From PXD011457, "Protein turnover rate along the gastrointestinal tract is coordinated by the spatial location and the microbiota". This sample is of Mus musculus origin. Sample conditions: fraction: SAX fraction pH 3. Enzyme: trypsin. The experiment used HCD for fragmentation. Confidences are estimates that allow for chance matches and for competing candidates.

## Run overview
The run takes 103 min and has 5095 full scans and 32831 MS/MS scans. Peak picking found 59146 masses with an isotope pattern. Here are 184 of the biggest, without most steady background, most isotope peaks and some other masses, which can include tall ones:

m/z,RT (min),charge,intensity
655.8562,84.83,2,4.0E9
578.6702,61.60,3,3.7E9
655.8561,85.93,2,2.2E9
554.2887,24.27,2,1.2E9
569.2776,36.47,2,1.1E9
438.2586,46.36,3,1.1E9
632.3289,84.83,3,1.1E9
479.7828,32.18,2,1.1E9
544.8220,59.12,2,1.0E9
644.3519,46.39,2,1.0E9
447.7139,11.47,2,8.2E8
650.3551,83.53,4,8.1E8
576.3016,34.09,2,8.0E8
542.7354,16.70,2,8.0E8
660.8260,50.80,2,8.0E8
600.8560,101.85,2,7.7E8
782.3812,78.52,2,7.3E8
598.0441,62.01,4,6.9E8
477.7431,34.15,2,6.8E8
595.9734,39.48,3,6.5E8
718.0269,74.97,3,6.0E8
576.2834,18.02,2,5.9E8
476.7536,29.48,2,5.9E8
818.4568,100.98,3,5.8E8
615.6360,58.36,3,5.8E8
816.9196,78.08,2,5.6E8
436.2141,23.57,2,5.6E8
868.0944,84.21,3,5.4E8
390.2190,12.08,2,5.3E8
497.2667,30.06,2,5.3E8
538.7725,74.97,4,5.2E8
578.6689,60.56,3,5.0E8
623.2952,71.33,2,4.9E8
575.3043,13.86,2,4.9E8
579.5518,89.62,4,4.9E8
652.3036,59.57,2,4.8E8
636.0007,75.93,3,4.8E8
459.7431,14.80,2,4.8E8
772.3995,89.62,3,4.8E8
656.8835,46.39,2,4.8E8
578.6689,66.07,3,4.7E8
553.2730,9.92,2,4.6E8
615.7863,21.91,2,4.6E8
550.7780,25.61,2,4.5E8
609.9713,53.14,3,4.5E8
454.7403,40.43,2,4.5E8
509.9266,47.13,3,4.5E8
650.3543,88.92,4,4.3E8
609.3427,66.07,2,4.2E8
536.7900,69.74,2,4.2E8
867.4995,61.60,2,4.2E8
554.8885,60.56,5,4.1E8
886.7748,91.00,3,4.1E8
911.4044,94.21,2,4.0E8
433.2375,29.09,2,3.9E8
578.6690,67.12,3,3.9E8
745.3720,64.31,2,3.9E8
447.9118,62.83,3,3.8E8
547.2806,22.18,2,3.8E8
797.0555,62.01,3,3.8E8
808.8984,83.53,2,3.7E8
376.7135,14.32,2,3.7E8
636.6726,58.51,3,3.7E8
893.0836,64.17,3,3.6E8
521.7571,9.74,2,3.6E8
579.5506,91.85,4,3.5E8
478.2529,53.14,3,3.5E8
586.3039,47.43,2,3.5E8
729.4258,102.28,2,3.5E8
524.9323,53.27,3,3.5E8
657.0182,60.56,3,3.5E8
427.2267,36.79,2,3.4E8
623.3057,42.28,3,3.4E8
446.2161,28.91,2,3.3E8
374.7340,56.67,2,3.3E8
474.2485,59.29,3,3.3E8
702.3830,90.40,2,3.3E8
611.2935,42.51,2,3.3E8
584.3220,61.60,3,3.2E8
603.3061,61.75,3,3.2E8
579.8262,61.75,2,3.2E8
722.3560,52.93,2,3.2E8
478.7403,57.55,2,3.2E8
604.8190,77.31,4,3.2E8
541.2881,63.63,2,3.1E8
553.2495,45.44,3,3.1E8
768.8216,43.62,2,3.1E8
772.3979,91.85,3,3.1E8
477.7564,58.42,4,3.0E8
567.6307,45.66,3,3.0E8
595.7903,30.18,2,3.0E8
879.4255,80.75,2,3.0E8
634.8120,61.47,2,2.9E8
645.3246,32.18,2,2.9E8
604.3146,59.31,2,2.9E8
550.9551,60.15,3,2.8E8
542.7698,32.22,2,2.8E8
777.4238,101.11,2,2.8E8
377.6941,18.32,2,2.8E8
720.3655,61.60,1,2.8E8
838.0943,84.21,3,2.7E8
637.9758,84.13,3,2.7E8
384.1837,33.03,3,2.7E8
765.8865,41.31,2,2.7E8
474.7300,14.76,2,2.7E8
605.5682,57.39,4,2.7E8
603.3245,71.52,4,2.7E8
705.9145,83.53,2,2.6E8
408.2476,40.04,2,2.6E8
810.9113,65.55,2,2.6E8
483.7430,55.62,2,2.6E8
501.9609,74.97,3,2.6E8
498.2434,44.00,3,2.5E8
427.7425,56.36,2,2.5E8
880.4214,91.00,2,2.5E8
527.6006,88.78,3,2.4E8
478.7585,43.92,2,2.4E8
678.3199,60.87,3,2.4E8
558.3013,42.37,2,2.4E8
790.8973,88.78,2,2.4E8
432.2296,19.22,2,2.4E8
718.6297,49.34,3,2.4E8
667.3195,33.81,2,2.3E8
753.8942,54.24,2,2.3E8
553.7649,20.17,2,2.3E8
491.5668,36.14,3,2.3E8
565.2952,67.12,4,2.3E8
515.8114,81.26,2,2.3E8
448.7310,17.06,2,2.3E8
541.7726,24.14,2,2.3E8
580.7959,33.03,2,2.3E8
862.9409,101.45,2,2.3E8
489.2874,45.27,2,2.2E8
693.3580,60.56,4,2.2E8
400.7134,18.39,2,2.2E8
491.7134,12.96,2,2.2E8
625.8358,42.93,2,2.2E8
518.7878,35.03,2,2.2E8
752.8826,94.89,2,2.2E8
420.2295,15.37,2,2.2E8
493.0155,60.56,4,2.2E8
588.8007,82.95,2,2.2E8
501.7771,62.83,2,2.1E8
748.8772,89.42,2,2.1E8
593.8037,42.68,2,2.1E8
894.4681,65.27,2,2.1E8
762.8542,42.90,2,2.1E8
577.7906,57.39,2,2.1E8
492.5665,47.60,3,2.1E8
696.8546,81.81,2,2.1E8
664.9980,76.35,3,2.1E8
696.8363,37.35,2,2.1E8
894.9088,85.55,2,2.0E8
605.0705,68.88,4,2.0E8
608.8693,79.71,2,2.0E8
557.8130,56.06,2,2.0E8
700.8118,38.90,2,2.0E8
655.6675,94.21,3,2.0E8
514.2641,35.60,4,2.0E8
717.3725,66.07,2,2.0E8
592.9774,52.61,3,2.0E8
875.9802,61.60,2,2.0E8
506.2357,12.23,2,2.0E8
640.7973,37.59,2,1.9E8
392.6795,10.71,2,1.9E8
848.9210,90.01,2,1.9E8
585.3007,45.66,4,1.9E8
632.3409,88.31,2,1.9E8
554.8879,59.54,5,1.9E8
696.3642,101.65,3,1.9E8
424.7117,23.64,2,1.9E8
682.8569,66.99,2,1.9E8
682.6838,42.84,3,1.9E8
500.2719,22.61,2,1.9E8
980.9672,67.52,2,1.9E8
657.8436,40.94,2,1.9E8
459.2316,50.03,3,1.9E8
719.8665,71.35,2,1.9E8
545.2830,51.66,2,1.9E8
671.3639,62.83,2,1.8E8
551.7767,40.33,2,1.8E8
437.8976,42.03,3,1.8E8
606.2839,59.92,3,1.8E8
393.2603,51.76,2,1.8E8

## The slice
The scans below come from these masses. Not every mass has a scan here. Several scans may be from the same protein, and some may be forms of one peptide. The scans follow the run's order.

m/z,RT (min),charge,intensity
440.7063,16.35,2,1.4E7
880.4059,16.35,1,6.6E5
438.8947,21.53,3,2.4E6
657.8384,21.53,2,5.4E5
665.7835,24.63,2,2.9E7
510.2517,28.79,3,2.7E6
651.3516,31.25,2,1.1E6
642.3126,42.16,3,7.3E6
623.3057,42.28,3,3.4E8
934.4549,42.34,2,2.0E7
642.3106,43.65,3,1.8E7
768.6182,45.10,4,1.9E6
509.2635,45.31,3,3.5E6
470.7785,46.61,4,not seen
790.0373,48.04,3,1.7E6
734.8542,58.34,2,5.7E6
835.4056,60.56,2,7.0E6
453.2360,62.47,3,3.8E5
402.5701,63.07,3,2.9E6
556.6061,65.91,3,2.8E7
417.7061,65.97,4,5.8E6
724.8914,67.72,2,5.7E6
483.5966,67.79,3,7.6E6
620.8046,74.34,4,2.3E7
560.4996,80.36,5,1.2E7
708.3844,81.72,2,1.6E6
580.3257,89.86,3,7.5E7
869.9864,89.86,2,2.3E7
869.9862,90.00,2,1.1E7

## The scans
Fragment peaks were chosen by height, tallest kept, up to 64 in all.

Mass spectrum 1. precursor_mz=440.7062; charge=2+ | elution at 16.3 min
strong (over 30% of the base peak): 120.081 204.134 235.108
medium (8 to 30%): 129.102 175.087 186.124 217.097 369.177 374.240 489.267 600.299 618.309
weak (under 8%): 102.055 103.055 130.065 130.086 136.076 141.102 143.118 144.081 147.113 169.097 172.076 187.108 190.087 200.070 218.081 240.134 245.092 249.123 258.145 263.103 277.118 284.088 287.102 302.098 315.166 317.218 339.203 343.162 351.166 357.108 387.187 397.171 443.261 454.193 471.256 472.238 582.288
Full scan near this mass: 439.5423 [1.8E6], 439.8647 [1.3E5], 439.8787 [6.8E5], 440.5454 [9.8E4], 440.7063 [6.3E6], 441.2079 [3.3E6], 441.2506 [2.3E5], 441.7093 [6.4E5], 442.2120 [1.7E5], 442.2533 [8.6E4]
Leading candidate: DFEDGIGK
Match confidence: 99%
Other contenders: none found
Annotation: a2 = 235.11, immonium F = 120.08, y2 = 204.13, y5 = 489.27, y4 = 374.24, y6-H2O = 600.30, y1-H2O = 129.10, y6 = 618.31, y2-H2O = 186.12, y1 = 147.11, b2 = 263.10, y3 = 317.22, b2-H2O = 245.09, y1-NH3 = 130.09, internal EDG-H2O = 284.09, internal EDG = 302.10, internal FE-CO = 249.12, y5-H2O = 471.26, immonium E = 102.06, y5-NH3 = 472.24, y2-NH3 = 187.11, internal FE = 277.12, internal DGIG = 343.16

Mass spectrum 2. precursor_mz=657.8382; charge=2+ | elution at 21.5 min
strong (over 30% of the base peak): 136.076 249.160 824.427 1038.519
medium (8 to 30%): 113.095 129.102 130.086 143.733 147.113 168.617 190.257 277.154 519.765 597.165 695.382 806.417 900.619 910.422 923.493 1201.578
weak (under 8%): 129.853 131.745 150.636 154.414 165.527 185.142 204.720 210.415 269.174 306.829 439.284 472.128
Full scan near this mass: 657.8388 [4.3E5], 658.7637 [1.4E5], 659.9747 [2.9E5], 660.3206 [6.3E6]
Leading candidate: IYDVEQTRYK
Match confidence: 99%
Other contenders: none found
Annotation: immonium Y = 136.08, a2 = 249.16, y8 = 1038.52, y6 = 824.43, y5 = 695.38, y1 = 147.11, y7 = 923.49, y1-H2O = 129.10, y9 = 1201.58, b2 = 277.15, y6-H2O = 806.42, y1-NH3 = 130.09, y8++ = 519.77

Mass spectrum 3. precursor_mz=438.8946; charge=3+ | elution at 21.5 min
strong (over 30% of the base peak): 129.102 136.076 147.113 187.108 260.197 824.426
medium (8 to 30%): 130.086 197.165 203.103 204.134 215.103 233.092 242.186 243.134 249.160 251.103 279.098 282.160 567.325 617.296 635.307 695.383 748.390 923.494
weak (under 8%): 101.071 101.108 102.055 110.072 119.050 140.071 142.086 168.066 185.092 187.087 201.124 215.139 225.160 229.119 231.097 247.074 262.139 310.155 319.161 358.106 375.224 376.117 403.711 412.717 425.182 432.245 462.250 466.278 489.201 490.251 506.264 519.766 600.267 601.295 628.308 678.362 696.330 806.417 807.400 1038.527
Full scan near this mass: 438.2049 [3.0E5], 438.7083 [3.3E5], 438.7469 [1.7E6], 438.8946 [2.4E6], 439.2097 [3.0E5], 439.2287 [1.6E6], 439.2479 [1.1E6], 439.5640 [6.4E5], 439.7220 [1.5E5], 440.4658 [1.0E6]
The same neutral mass as scan 2, at another charge and at about the same time. Shared peaks include that scan's y1, y5, y6, y7, y8 and y8++.
Leading candidate: IYDVEQTRYK
Match confidence: 99%
Other contenders: none found
Annotation: immonium Y = 136.08, y1-H2O = 129.10, y1 = 147.11, y6 = 824.43, y1-NH3 = 130.09, y5 = 695.38, a2 = 249.16, y4 = 567.33, y7 = 923.49, immonium E = 102.06, y6-H2O++ = 403.71, y8 = 1038.53, y6-H2O = 806.42, y6-NH3 = 807.40, y5-NH3 = 678.36, y8++ = 519.77, immonium K = 101.11, y7++ = 462.25, immonium Q = 101.07, y3 = 466.28, y9++ = 601.30, y6++ = 412.72
Looks chimeric with: KLEMDLK [z=2] - b2 = 242.19, y2 = 260.20, y3 = 375.22, y4 = 506.26, b5 = 617.30, y5 = 635.31, y6 = 748.39

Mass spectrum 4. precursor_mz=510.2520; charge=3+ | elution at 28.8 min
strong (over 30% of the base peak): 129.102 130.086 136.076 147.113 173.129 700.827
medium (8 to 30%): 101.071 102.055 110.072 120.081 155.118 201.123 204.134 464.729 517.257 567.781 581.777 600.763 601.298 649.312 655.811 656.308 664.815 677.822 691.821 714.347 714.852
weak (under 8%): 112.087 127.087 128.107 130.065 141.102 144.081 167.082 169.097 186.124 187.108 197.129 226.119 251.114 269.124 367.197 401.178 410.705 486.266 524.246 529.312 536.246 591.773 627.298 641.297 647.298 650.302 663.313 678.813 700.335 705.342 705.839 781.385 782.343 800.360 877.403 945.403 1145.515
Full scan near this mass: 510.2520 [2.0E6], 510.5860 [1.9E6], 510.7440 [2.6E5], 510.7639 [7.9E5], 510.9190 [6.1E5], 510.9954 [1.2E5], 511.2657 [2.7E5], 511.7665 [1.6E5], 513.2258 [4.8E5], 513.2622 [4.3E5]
Leading candidate: TVERDFEREYGK
Match confidence: 99%
Other contenders: none found
Annotation: a2 = 173.13, y1-H2O = 129.10, y1-NH3 = 130.09, immonium Y = 136.08, y1 = 147.11, b11++ = 691.82, immonium F = 120.08, y2 = 204.13, b9++ = 581.78, y10++ = 664.82, y10-NH3++ = 656.31, b8++ = 517.26, b2 = 201.12, b5 = 601.30, y7++ = 464.73, y10-H2O++ = 655.81, y11++ isotope = 714.85, y11++ = 714.35, immonium E = 102.06, y11-NH3++ = 705.84, y3 = 367.20, y2-H2O = 186.12, b10++ = 663.31, immonium R-NH3 = 112.09, y2-NH3 = 187.11, b7 = 877.40, y11-H2O++ = 705.34, b9-NH3 = 1145.52, internal ERD = 401.18, b4 = 486.27, y6 = 781.39, y9-NH3++ = 591.77

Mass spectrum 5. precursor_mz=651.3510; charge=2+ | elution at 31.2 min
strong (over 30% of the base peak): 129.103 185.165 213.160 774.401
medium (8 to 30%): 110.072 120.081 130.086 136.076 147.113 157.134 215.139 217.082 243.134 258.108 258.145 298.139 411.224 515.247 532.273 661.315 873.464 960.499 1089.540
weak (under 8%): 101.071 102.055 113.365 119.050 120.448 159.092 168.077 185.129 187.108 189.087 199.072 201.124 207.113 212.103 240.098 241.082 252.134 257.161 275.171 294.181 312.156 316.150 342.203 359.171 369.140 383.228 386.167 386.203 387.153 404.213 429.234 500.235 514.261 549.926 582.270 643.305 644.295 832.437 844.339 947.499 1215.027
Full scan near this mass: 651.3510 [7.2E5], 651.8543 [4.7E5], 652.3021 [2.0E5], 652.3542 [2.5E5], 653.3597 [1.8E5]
Leading candidate: VLESVIEQEQK
Match confidence: 99%
Other contenders: none found
Annotation: a2 = 185.17, b2 = 213.16, y6 = 774.40, y1-H2O = 129.10, y1 = 147.11, y5 = 661.32, y8 = 960.50, internal LE = 243.13, y9 = 1089.54, y1-NH3 = 130.09, y4 = 532.27, y4-NH3 = 515.25, b4-H2O = 411.22, internal EQ = 258.11, y2-NH3 = 258.15, internal ES = 217.08, internal ESV-H2O = 298.14, y7 = 873.46, internal LE-CO = 215.14, internal ES-CO = 189.09, internal EQ-H2O = 240.10, internal ES-H2O = 199.07, y2-H2O = 257.16, immonium Q = 101.07, y2 = 275.17, y4-H2O = 514.26, y5-H2O = 643.31, y3-H2O = 386.20, y3 = 404.21, internal EQE-H2O = 369.14, internal ESV = 316.15, internal EQE = 387.15, immonium E = 102.06, internal SV = 187.11, b3 = 342.20, b4 = 429.23, internal QEQ = 386.17, internal IEQE = 500.24

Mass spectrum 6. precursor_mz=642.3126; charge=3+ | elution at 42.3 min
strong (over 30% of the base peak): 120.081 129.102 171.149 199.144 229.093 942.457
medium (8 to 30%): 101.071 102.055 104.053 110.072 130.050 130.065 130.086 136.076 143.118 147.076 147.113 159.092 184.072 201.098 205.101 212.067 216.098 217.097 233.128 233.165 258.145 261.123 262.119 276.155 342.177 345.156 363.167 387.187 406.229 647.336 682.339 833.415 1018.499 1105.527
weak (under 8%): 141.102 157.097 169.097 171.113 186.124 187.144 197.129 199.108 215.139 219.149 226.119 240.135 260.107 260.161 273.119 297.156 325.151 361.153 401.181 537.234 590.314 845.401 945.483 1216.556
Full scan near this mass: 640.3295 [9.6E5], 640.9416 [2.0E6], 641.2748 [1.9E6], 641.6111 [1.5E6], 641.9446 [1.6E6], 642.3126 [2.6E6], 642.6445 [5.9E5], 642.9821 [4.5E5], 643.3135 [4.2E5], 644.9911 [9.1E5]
Leading candidate: VVFNTMQSGQWGK[+57.0215]EEK
Match confidence: 70%
Other contenders: none found
Annotation: a2 = 171.15, immonium F = 120.08, y1-H2O = 129.10, b2 = 199.14, internal FN = 262.12, y1 = 147.11, immonium W = 159.09, y5 = 647.34, y1-NH3 = 130.09, y6 = 833.42, immonium Q = 101.07, internal FNT = 363.17, y2-H2O = 258.15, internal NT = 216.10, y3-H2O = 387.19, y9 = 1105.53, y8 = 1018.50, internal FNT-H2O = 345.16, immonium M = 104.05, immonium E = 102.06, y2 = 276.16, y4 = 590.31, internal QSGQ = 401.18, internal QSG = 273.12, y10-NH3 = 1216.56, internal MQ = 260.11, internal TMQ = 361.15

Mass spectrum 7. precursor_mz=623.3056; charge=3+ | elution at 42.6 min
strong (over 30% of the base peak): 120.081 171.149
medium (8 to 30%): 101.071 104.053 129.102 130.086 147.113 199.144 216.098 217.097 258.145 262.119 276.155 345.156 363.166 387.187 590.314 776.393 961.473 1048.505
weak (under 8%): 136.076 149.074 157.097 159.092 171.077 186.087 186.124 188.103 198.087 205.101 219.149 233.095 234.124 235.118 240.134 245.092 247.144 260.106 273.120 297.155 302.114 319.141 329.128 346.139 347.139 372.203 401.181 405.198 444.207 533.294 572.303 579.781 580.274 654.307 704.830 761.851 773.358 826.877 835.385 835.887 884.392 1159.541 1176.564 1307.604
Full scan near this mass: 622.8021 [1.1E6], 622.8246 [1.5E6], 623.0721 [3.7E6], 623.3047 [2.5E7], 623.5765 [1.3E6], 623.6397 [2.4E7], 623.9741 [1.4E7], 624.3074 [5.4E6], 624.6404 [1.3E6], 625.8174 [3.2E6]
Leading candidate: VVFNTMQSGQWGKEEK
Match confidence: 99%
Other contenders: none found
Annotation: a2 = 171.15, immonium F = 120.08, b2 = 199.14, y1-H2O = 129.10, internal FN = 262.12, y5 = 590.31, internal FNT = 363.17, y9 = 1048.51, y6 = 776.39, internal NT = 216.10, y1 = 147.11, internal FNT-H2O = 345.16, immonium Q = 101.07, y8 = 961.47, y3-H2O = 387.19, y2-H2O = 258.15, immonium M = 104.05, y1-NH3 = 130.09, y2 = 276.16, internal VF-CO = 219.15, immonium W = 159.09, y10-NH3 = 1159.54, internal TM-CO = 205.10, internal QSGQ = 401.18, internal NT-H2O = 198.09, y3 = 405.20, internal MQ = 260.11, internal QSG = 273.12, y10 = 1176.56, internal NT-CO = 188.10, y12++ = 704.83, internal NTM = 347.14, y10-NH3++ = 580.27, y14++ isotope = 835.89, y4 = 533.29, internal GK = 186.12, y11 = 1307.60, internal TM = 233.10, y14++ = 835.39, internal NTM-H2O = 329.13, internal WGK = 372.20, y11++ = 654.31, y13++ = 761.85, internal FN-CO = 234.12, y10-H2O++ = 579.78, internal GQ = 186.09, internal VF = 247.14, y14-NH3++ = 826.88, y5-H2O = 572.30, internal GKEE = 444.21

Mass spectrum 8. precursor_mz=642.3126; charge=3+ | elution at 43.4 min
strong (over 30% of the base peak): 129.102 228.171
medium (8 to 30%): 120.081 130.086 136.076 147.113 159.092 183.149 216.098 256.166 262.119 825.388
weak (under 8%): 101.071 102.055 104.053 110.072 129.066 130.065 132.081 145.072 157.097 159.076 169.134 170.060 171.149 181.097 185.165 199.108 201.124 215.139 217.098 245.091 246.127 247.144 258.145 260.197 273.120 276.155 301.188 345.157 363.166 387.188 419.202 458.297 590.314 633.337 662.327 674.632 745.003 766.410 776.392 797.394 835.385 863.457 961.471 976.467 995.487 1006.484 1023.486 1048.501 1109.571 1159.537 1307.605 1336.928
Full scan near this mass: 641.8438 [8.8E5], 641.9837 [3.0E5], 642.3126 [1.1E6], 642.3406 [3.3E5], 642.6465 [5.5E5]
Relative to scan 7, the neutral mass is about 57.02 Da heavier. The peaks in common include that scan's y1, y2, y5, y6, y8, y9, y11 and y14++. Moved by the same mass: that scan's b2 to 256.17.
Leading candidate: [+57.0215]-VVFNTMQSGQWGKEEK
Match confidence: 90%
Other contenders: none found
Annotation: a1 = 129.10, a2 = 228.17, immonium F = 120.08, y1 = 147.11, y1-NH3 = 130.09, b14++ = 825.39, immonium W = 159.09, internal FN = 262.12, b2 = 256.17, internal NT = 216.10, immonium M = 104.05, y9 = 1048.50, y6 = 776.39, internal FNT = 363.17, y5 = 590.31, y8 = 961.47, immonium Q = 101.07, immonium E = 102.06, y2 = 276.16, internal FNT-H2O = 345.16, y2-H2O = 258.15, b1 = 157.10, y10-NH3 = 1159.54, internal QSG = 273.12, y11 = 1307.61, y3-H2O = 387.19, internal VF = 247.14, y14++ = 835.39

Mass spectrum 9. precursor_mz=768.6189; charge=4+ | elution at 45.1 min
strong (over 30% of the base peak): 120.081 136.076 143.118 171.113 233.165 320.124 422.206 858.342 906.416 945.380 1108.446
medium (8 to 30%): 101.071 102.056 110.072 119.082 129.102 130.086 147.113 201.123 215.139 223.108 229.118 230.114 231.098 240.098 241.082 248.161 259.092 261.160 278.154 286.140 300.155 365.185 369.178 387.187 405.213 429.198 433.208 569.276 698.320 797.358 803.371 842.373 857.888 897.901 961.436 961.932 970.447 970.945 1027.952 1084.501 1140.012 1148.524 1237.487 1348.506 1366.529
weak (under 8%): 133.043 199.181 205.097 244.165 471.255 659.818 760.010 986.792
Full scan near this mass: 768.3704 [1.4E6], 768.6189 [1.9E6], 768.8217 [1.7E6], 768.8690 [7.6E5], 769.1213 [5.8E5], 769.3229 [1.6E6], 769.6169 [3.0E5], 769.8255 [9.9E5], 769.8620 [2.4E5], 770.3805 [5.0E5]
Leading candidate: IFGDLTQQLDQPGHSDEQRERENETK picked at isotope +1
Match confidence: 90%
Other contenders: none found
Annotation: immonium F = 120.08, a2 = 233.17, y15++ = 906.42, internal FGD = 320.12, y16-NH3++ = 961.93, b2 = 261.16, y16++ isotope = 970.95, y17++ = 1027.95, y18++ = 1084.50, y1-H2O = 129.10, y1 = 147.11, y16++ = 970.45, immonium Q = 101.07, y16-H2O++ = 961.44, y19-NH3++ = 1140.01, y14++ = 857.89, y1-NH3 = 130.09, internal GDL = 286.14, y15-NH3++ = 897.90, y19++ = 1148.52, immonium E = 102.06, y2 = 248.16, immonium H = 110.07, internal GDLT = 387.19, b4 = 433.21, a4 = 405.21, y10++ = 659.82, internal LTQQ = 471.26

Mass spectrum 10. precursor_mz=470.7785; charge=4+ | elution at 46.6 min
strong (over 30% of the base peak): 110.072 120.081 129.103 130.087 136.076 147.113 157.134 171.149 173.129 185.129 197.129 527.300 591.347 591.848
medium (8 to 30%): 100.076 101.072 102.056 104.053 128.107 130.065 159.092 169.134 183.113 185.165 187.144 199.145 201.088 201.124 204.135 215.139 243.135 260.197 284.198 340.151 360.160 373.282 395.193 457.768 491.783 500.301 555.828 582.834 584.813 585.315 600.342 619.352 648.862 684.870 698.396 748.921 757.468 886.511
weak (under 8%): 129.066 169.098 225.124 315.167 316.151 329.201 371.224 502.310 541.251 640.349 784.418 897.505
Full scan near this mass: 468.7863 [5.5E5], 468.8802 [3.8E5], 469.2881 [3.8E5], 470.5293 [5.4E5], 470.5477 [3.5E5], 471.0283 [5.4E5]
Leading candidate: ALVVTVDAPVLGNRRGNK picked at isotope +1
Match confidence: 90%
Other contenders: none found
Annotation: a2 = 157.13, b2 = 185.13, y1-H2O = 129.10, y1 = 147.11, y11++ isotope = 591.85, y11++ = 591.35, y1-NH3 = 130.09, y12++ = 648.86, y14++ = 748.92, y10++ = 555.83, b3 = 284.20, y8++ = 457.77, y11-NH3++ = 582.83, y12-NH3++ = 640.35, y7-NH3 = 784.42, y8-NH3 = 897.51, internal TVD = 316.15

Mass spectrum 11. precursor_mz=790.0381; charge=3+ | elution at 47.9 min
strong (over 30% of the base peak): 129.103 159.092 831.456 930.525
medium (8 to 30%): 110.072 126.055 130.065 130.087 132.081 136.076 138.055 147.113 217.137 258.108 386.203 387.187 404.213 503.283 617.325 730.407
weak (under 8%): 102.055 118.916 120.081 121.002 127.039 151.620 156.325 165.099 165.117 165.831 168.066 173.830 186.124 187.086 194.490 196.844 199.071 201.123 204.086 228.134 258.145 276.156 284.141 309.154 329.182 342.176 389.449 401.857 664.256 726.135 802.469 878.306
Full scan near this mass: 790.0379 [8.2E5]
Leading candidate: ESKTDNESSEGSWVTLNVQEK picked at isotope +1
Match confidence: 90%
Other contenders: none found
Annotation: immonium W = 159.09, y7 = 831.46, y8 = 930.53, y1-H2O = 129.10, y6 = 730.41, y3 = 404.21, y3-NH3 = 387.19, y3-H2O = 386.20, y1-NH3 = 130.09, y4 = 503.28, y5 = 617.33, internal QE = 258.11, y1 = 147.11, b2-H2O = 199.07, y2 = 276.16, internal TLN = 329.18, a1 = 102.06, y2-H2O = 258.15, internal NVQ = 342.18, internal VT = 201.12, internal LN = 228.13

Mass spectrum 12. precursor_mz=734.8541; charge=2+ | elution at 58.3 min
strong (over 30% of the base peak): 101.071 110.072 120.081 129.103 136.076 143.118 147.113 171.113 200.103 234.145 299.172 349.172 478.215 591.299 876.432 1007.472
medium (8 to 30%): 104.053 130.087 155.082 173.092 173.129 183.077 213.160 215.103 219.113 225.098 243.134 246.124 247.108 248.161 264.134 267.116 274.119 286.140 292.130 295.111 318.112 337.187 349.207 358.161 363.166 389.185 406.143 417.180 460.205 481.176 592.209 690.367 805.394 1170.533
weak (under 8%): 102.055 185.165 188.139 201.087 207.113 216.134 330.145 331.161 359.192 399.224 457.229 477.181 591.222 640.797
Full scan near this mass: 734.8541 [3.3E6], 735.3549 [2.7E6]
Leading candidate: VAQYMADVLEDSK
Match confidence: 99%
Other contenders: none found
Annotation: immonium Q = 101.07, y2 = 234.15, a2 = 143.12, y1-H2O = 129.10, b2 = 171.11, y8 = 876.43, b3 = 299.17, y5 = 591.30, internal AQ = 200.10, y4 = 478.22, y3 = 349.17, y9 = 1007.47, y1 = 147.11, immonium Y = 136.08, y6 = 690.37, y7 = 805.39, immonium M = 104.05, internal MAD = 318.11, internal QY-CO = 264.13, internal ADV = 286.14, y10 = 1170.53, y1-NH3 = 130.09, y4-H2O = 460.21, internal QY = 292.13, internal YM-CO = 267.12, internal AQY = 363.17, internal MADV = 417.18, internal YM = 295.11, internal DV = 215.10, internal LED = 358.16, internal YMAD = 481.18, internal LE = 243.13, internal VL = 213.16, y2-H2O = 216.13, y11-H2O++ = 640.80, internal ADVL = 399.22, immonium E = 102.06, internal VL-CO = 185.17, y3-H2O = 331.16, internal DVLE = 457.23

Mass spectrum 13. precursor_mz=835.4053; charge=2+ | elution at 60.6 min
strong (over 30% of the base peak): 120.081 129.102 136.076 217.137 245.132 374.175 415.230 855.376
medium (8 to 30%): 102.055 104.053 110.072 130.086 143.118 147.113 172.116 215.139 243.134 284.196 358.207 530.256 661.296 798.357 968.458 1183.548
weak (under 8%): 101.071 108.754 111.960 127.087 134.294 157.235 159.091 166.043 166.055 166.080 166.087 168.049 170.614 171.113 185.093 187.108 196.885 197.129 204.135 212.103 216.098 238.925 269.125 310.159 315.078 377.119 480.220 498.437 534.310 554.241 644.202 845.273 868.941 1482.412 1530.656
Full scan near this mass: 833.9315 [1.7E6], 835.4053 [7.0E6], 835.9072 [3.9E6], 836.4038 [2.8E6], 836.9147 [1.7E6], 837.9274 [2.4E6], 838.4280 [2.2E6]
Leading candidate: MLELSQLGHMDGPGGK
Match confidence: 99%
Other contenders: none found
Annotation: a2 = 217.14, b2 = 245.13, y1-H2O = 129.10, b3 = 374.18, y5 = 415.23, y9 = 855.38, immonium H = 110.07, y1 = 147.11, immonium M = 104.05, internal LE = 243.13, y1-NH3 = 130.09, y7 = 661.30, y6 = 530.26, y10 = 968.46, y12 = 1183.55, internal LG-CO = 143.12, internal LE-CO = 215.14, y8 = 798.36, y4 = 358.21, immonium E = 102.06, y2 = 204.14, immonium Q = 101.07, internal SQ = 216.10, internal LG = 171.11, internal GPGG = 269.13, y2-NH3 = 187.11, internal GPG = 212.10

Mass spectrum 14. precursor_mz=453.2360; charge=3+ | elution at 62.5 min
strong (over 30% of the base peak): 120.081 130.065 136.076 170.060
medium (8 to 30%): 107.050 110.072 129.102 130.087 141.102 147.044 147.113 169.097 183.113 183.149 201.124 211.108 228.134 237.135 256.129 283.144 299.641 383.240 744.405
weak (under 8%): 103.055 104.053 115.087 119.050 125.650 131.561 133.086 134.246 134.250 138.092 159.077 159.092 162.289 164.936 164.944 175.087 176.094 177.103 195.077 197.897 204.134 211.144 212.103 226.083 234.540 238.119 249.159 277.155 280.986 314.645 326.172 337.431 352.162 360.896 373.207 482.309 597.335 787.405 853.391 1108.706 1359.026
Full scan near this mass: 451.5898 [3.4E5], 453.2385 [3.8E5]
Leading candidate: INPASMFDVHVK
Match confidence: 95%
Other contenders: none found
Annotation: immonium F = 120.08, immonium H = 110.07, y1 = 147.11, y1-H2O = 129.10, y3 = 383.24, internal PAS = 256.13, b2 = 228.13, y1-NH3 = 130.09, b2-NH3 = 211.11, y6 = 744.41, y5 = 597.34, y4 = 482.31, immonium M = 104.05, internal DVH = 352.16, internal PAS-H2O = 238.12

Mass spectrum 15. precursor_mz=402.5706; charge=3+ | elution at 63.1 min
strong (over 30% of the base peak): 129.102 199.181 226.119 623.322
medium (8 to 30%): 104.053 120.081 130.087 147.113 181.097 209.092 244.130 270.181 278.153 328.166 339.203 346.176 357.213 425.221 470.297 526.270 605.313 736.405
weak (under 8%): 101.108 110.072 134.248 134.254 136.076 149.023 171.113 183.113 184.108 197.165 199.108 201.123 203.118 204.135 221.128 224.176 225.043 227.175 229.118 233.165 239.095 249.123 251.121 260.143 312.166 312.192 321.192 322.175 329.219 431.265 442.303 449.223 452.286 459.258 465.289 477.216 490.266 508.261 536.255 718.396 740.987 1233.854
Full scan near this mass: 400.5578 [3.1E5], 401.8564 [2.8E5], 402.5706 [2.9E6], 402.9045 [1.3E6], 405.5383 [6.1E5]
Leading candidate: LLDKLPTFMK
Match confidence: 99%
Other contenders: none found
Annotation: y1-H2O = 129.10, y5 = 623.32, a2 = 199.18, immonium F = 120.08, y1 = 147.11, y2 = 278.15, internal DK = 244.13, internal PTF-H2O = 328.17, internal PTF = 346.18, y1-NH3 = 130.09, y3 = 425.22, y6 = 736.41, internal LDK = 357.21, internal PT-H2O = 181.10, b4 = 470.30, y4 = 526.27, y5-H2O = 605.31, immonium M = 104.05, internal PT = 199.11, internal TF = 249.12, b4-H2O = 452.29, internal TF-CO = 221.13, internal LD-CO = 201.12, internal PTFM = 477.22, a4 = 442.30, internal PT-CO = 171.11, b2 = 227.18, y2-H2O = 260.14, internal LPTF = 459.26, y4-H2O = 508.26, y8++ = 490.27, internal LPT = 312.19, y6-H2O = 718.40, y5++ = 312.17, internal LD = 229.12, immonium K = 101.11

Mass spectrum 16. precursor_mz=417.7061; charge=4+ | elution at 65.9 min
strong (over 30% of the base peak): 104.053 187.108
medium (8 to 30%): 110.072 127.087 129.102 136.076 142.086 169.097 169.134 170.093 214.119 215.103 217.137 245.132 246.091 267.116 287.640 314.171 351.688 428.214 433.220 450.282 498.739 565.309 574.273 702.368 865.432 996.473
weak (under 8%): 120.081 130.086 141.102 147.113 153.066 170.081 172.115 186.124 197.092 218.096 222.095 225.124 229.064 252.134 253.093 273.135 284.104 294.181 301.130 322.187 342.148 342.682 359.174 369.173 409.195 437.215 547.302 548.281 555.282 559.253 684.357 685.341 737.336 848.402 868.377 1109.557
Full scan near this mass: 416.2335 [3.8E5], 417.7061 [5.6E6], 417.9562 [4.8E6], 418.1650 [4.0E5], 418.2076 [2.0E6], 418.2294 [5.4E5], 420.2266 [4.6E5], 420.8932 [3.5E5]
Leading candidate: DVVNMLMYHDRFK
Match confidence: 99%
Other contenders: none found
Annotation: a2 = 187.11, immonium M = 104.05, b2 = 215.10, y5++ = 351.69, immonium H = 110.07, y5 = 702.37, internal ML-CO = 217.14, y6 = 865.43, y4 = 565.31, internal VN = 214.12, y3 = 450.28, y6++ = 433.22, immonium Y = 136.08, y7++ = 498.74, y7 = 996.47, y1-H2O = 129.10, internal NM = 246.09, internal ML = 245.13, b3 = 314.17, b4 = 428.21, internal NM-CO = 218.10, y8++ = 555.28, internal YH = 301.13, internal NML = 359.17, y4-NH3 = 548.28, b2-H2O = 197.09, internal HD = 253.09, y1 = 147.11, internal VN-CO = 186.12, b5 = 559.25, immonium F = 120.08, y1-NH3 = 130.09, y5-H2O++ = 342.68, y5-NH3 = 685.34, internal YH-CO = 273.14, y5-H2O = 684.36, y2 = 294.18, y4-H2O = 547.30, y6-NH3 = 848.40, y8 = 1109.56, internal HDR = 409.20

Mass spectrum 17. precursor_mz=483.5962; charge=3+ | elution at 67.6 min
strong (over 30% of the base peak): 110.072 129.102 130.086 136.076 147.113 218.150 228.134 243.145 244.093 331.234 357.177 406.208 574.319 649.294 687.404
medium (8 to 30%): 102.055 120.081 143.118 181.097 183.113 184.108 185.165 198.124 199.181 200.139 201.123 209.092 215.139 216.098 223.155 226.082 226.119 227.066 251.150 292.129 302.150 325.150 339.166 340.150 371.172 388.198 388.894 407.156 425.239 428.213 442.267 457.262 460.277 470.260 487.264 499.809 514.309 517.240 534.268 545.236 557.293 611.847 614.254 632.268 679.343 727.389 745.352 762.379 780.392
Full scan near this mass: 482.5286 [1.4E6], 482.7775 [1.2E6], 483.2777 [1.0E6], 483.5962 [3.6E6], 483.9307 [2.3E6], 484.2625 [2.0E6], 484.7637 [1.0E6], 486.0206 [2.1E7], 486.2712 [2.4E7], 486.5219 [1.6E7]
Leading candidate: NKYQDILNEIAK
Match confidence: 99%
Other contenders: none found
Annotation: internal QDI = 357.18, y1-H2O = 129.10, y6 = 687.40, b5 = 649.29, internal QD = 244.09, y2 = 218.15, y5 = 574.32, y1 = 147.11, immonium Y = 136.08, internal LN = 228.13, b2 = 243.15, y1-NH3 = 130.09, b3 = 406.21, y3 = 331.23, b2-NH3 = 226.12, b5-NH3 = 632.27, internal YQD = 407.16, y2-NH3 = 201.12, immonium E = 102.06, y4 = 460.28, internal QD-CO = 216.10, internal YQ = 292.13, internal QDIL = 470.26, y4-H2O = 442.27, b4-NH3 = 517.24, b6 = 762.38, y2-H2O = 200.14, b4 = 534.27, b3-H2O = 388.20, b5++ = 325.15, y5-NH3 = 557.29, internal NEIA = 428.21, b6-NH3 = 745.35

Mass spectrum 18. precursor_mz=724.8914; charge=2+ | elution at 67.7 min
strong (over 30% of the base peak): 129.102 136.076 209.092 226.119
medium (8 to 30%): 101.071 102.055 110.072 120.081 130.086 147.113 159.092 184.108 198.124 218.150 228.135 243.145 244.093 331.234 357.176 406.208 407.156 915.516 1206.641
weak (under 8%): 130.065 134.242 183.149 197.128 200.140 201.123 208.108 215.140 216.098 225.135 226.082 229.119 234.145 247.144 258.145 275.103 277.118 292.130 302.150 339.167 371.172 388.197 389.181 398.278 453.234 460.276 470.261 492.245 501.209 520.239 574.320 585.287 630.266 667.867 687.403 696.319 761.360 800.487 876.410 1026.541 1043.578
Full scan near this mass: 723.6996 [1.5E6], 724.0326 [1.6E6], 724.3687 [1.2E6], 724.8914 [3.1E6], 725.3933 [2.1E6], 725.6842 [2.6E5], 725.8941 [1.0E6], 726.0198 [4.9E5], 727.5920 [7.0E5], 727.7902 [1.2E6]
Same neutral mass as scan 17, at another charge and at about the same time. Shared peaks include scan 17's b2, b3, y1, y2, y3, y4, y5 and y6.
Leading candidate: NKYQDILNEIAK
Match confidence: 99%
Other contenders: none found
Annotation: y1-H2O = 129.10, immonium Y = 136.08, b2-NH3 = 226.12, y1 = 147.11, b2 = 243.15, y2 = 218.15, internal QDI = 357.18, b3 = 406.21, y1-NH3 = 130.09, immonium Q = 101.07, immonium E = 102.06, y3 = 331.23, internal YQD = 407.16, y8 = 915.52, y10 = 1206.64, y9-NH3 = 1026.54, y9 = 1043.58, b3-NH3 = 389.18, y2-NH3 = 201.12, y5 = 574.32, y6 = 687.40, internal QDIL = 470.26, b3-H2O = 388.20, b2-H2O = 225.14, y4 = 460.28, y2-H2O = 200.14, y7 = 800.49, y11++ = 667.87, internal YQDI = 520.24

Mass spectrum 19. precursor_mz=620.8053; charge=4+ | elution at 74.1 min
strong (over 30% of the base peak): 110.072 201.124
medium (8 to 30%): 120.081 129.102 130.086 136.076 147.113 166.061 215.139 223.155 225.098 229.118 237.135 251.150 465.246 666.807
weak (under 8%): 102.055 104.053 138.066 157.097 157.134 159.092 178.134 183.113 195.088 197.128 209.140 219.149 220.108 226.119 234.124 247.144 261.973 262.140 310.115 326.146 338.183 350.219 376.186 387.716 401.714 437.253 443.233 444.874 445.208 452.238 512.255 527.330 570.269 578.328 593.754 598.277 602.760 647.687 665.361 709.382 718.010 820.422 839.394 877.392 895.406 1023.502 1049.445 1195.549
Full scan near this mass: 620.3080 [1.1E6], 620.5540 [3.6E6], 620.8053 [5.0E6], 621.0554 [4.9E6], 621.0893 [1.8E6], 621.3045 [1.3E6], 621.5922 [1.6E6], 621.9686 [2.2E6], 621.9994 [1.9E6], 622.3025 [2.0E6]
Leading candidate: DLVHLSHTMLHGDGTNRWFDK picked at isotope +1
Match confidence: 99%
Other contenders: none found
Annotation: immonium H = 110.07, a2 = 201.12, y1-H2O = 129.10, y1 = 147.11, b2 = 229.12, y1-NH3 = 130.09, internal HL = 251.15, internal HL-CO = 223.16, immonium F = 120.08, internal VH = 237.14, internal SH = 225.10, y11++ = 666.81, b4 = 465.25, y2 = 262.14, internal HG = 195.09, y8 = 1023.50, immonium W = 159.09, y10 = 1195.55, b8++ = 452.24, y11+++ isotope = 445.21, b8-H2O++ = 443.23, y8++ = 512.26, y10++ = 598.28, immonium M = 104.05, internal LVH = 350.22, internal VH-CO = 209.14, y11+++ = 444.87, b7++ = 401.71, internal HLS = 338.18, y14++ = 839.39, internal HGD = 310.12, b5 = 578.33, internal SHT = 326.15, b6 = 665.36, a4 = 437.25, y18+++ = 718.01

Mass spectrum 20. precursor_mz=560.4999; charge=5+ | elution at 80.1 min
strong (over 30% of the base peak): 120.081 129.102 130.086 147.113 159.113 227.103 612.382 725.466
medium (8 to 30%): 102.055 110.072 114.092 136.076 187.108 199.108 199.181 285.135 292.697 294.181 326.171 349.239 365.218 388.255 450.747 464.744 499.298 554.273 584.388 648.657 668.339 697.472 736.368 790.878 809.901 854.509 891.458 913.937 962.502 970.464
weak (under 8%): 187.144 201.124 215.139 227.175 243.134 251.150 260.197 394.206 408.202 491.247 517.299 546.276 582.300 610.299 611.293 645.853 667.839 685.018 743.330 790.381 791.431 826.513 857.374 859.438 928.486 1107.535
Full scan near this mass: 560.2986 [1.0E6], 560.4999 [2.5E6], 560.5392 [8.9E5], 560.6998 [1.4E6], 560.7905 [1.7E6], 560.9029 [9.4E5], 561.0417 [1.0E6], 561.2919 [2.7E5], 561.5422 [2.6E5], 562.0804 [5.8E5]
Leading candidate: TLRAGLLEPEVFHLNPARSDTDAFK picked at isotope +1
Match confidence: 99%
Other contenders: none found
Annotation: b6 = 612.38, immonium F = 120.08, y1 = 147.11, y1-H2O = 129.10, y1-NH3 = 130.09, b7 = 725.47, immonium H = 110.07, immonium E = 102.06, a6 = 584.39, a7 = 697.47, y13++ = 736.37, b8 = 854.51, internal PEV = 326.17, y3 = 365.22, y17+++ = 648.66, y14++ = 809.90, b5 = 499.30, y2 = 294.18, y10++ = 554.27, y12++ isotope = 668.34, internal PEVFH = 610.30, a8 = 826.51, b2 = 215.14, y12++ = 667.84, y10 = 1107.54, a2 = 187.14, y11++ = 611.29, y13+++ = 491.25, y15++ = 859.44

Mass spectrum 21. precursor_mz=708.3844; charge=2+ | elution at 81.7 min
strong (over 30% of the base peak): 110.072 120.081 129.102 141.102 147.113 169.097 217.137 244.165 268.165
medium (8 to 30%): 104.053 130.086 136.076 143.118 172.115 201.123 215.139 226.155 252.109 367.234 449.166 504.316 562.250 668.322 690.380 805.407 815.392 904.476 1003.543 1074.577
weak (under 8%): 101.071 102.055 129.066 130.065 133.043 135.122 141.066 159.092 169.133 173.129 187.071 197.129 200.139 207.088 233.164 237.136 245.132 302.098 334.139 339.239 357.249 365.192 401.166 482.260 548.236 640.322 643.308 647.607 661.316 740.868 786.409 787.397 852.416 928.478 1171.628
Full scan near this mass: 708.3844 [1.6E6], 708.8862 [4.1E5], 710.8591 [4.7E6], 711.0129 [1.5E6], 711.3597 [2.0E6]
Leading candidate: MIPAVVDGEFLPK
Match confidence: 99%
Other contenders: none found
Annotation: a2 = 217.14, y2 = 244.17, y1-H2O = 129.10, internal PAV = 268.17, immonium F = 120.08, y1 = 147.11, y1-NH3 = 130.09, y8 = 904.48, y7 = 805.41, y9 = 1003.54, immonium M = 104.05, y2-H2O = 226.16, y6 = 690.38, y10 = 1074.58, internal DGEF = 449.17, internal PAVV = 367.23, y4 = 504.32, y3 = 357.25, internal GEF = 334.14, immonium E = 102.06, y3-H2O = 339.24, internal PAVVD = 482.26, internal DGE = 302.10, b2 = 245.13, internal VDGE = 401.17, y11 = 1171.63, y7-H2O = 787.40

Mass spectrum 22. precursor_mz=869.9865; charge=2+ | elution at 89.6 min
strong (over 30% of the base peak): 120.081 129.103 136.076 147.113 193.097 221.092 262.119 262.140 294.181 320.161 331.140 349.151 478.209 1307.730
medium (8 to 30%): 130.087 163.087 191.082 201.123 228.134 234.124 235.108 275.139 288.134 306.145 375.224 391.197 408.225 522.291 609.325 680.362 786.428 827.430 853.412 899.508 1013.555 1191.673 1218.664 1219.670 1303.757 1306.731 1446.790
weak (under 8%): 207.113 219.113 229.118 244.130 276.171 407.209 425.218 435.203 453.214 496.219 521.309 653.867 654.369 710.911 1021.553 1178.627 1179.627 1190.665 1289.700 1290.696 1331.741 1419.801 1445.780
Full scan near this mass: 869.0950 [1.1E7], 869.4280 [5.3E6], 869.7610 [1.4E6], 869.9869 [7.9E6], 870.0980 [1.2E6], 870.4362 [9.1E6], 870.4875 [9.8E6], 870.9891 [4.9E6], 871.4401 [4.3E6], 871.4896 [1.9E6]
Leading candidate: GYVLPTARNFVINFK
Match confidence: 99%
Other contenders: none found
Annotation: b2 = 221.09, b3 = 320.16, immonium F = 120.08, a2 = 193.10, y1 = 147.11, y1-H2O = 129.10, immonium Y = 136.08, internal NF = 262.12, y11 isotope = 1307.73, y2 = 294.18, y11 = 1306.73, y3 = 408.23, y1-NH3 = 130.09, internal NF-CO = 234.12, y3-NH3 = 391.20, y10-H2O = 1191.67, b11 isotope = 1219.67, a12 = 1303.76, b11 = 1218.66, internal IN = 228.13, b13 isotope = 1446.79, y12 = 1419.80, y11++ isotope = 654.37, a11 = 1190.67, y11-NH3 isotope = 1290.70, y11++ = 653.87, y4 = 521.31, y2-H2O = 276.17, y11-NH3 = 1289.70, b13 = 1445.78, b12 = 1331.74

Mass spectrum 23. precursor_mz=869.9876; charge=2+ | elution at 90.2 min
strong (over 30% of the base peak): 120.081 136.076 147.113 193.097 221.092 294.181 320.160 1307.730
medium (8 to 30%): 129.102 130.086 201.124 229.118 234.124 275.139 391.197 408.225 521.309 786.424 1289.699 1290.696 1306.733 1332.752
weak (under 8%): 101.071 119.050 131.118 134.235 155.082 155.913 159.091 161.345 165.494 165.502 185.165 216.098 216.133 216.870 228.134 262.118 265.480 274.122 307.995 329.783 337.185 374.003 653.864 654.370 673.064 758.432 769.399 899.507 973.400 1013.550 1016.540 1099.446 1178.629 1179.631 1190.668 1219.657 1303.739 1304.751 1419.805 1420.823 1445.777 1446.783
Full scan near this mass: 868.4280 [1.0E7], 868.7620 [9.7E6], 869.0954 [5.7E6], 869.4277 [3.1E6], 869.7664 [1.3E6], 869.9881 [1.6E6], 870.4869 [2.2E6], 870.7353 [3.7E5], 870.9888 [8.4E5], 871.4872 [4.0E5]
The same precursor as scan 22. Shared peaks include scan 22's b13, y1, y2, y3, y4, y11, y11++ and y12.
Leading candidate: GYVLPTARNFVINFK
Match confidence: 99%
Other contenders: none found
Annotation: b2 = 221.09, b3 = 320.16, a2 = 193.10, immonium Y = 136.08, immonium F = 120.08, y1 = 147.11, y11 isotope = 1307.73, y2 = 294.18, y11 = 1306.73, y1-H2O = 129.10, y3 = 408.23, y1-NH3 = 130.09, internal NF-CO = 234.12, y4 = 521.31, y3-NH3 = 391.20, y11-NH3 isotope = 1290.70, y11-NH3 = 1289.70, internal IN = 228.13, b13 isotope = 1446.78, b13 = 1445.78, y11++ isotope = 654.37, y11++ = 653.86, y12 = 1419.81, internal NF = 262.12

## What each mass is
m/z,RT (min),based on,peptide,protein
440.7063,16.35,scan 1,DFEDGIGK,Cpt2 (or a close relative)
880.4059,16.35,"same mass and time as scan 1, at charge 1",DFEDGIGK,Cpt2 (or a close relative)
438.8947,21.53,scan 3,IYDVEQTRYK,Iqgap2
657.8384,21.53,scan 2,IYDVEQTRYK,Iqgap2
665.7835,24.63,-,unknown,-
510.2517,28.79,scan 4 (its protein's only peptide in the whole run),TVERDFEREYGK,Bin3 (rests on one peptide)
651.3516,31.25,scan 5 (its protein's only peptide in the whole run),VLESVIEQEQK,Rbl2 (rests on one peptide)
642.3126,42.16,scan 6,VVFNTMQSGQWGK[+57.0215]EEK (uncertain),"Lgals4, if the peptide is right"
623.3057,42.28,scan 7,VVFNTMQSGQWGKEEK,Lgals4
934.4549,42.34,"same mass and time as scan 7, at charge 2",VVFNTMQSGQWGKEEK,Lgals4
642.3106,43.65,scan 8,[+57.0215]-VVFNTMQSGQWGKEEK,Lgals4
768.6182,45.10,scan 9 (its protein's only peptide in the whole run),IFGDLTQQLDQPGHSDEQRERENETK picked at isotope +1,Bin3 (rests on one peptide)
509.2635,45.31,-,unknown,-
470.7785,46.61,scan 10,ALVVTVDAPVLGNRRGNK picked at isotope +1,Hao2
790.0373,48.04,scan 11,ESKTDNESSEGSWVTLNVQEK picked at isotope +1,Iqgap2
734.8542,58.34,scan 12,VAQYMADVLEDSK,Atp6v1c1
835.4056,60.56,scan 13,MLELSQLGHMDGPGGK,Gsdmc3
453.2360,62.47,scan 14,INPASMFDVHVK,Pygb
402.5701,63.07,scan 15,LLDKLPTFMK,Gsdmc3 (or a close relative)
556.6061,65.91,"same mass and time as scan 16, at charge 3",DVVNMLMYHDRFK,Pygb
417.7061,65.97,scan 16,DVVNMLMYHDRFK,Pygb
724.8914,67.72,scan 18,NKYQDILNEIAK,Iqgap2
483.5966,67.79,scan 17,NKYQDILNEIAK,Iqgap2
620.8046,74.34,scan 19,DLVHLSHTMLHGDGTNRWFDK picked at isotope +1,Cpt2
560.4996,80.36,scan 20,TLRAGLLEPEVFHLNPARSDTDAFK picked at isotope +1,Cpt2
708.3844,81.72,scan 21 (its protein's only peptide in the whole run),MIPAVVDGEFLPK,Ces2a (rests on one peptide)
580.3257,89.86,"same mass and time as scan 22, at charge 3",GYVLPTARNFVINFK,Lgals4
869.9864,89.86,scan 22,GYVLPTARNFVINFK,Lgals4
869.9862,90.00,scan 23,GYVLPTARNFVINFK,Lgals4

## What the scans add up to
- Scans 1, 19 and 20: 3 peptides of Carnitine O-palmitoyltransferase 2, mitochondrial (Cpt2, P52825). These scans cover residues 86-93, 165-189 and 334-354 of its 658 residues. 1 of the peptides could also come from a close relative.
- Scans 2, 3, 11, 17 and 18: 3 peptides of Ras GTPase-activating-like protein IQGAP2 (Iqgap2, Q3UQ44). These scans cover residues 92-101, 588-608 and 1391-1402 of its 1575 residues.
- Scans 4 and 9: 2 peptides of Bridging integrator 3 (Bin3, Q9JI08). These scans cover residues 19-30 and 215-240 of its 253 residues.
- Scans 7, 8, 22 and 23: 2 peptides of Galectin-4 (Lgals4, Q8K419). These scans cover residues 74-89 and 216-230 of its 326 residues. Scan 6 may belong here too.
- Scans 13 and 15: 2 peptides of Gasdermin-C3 (Gsdmc3, Q8CB12). These scans cover residues 131-140 and 320-335 of its 480 residues. 1 of the peptides could also come from a close relative.
- Scans 14 and 16: 2 peptides of Glycogen phosphorylase, brain form (Pygb, Q8CI94). These scans cover residues 558-569 and 761-773 of its 843 residues.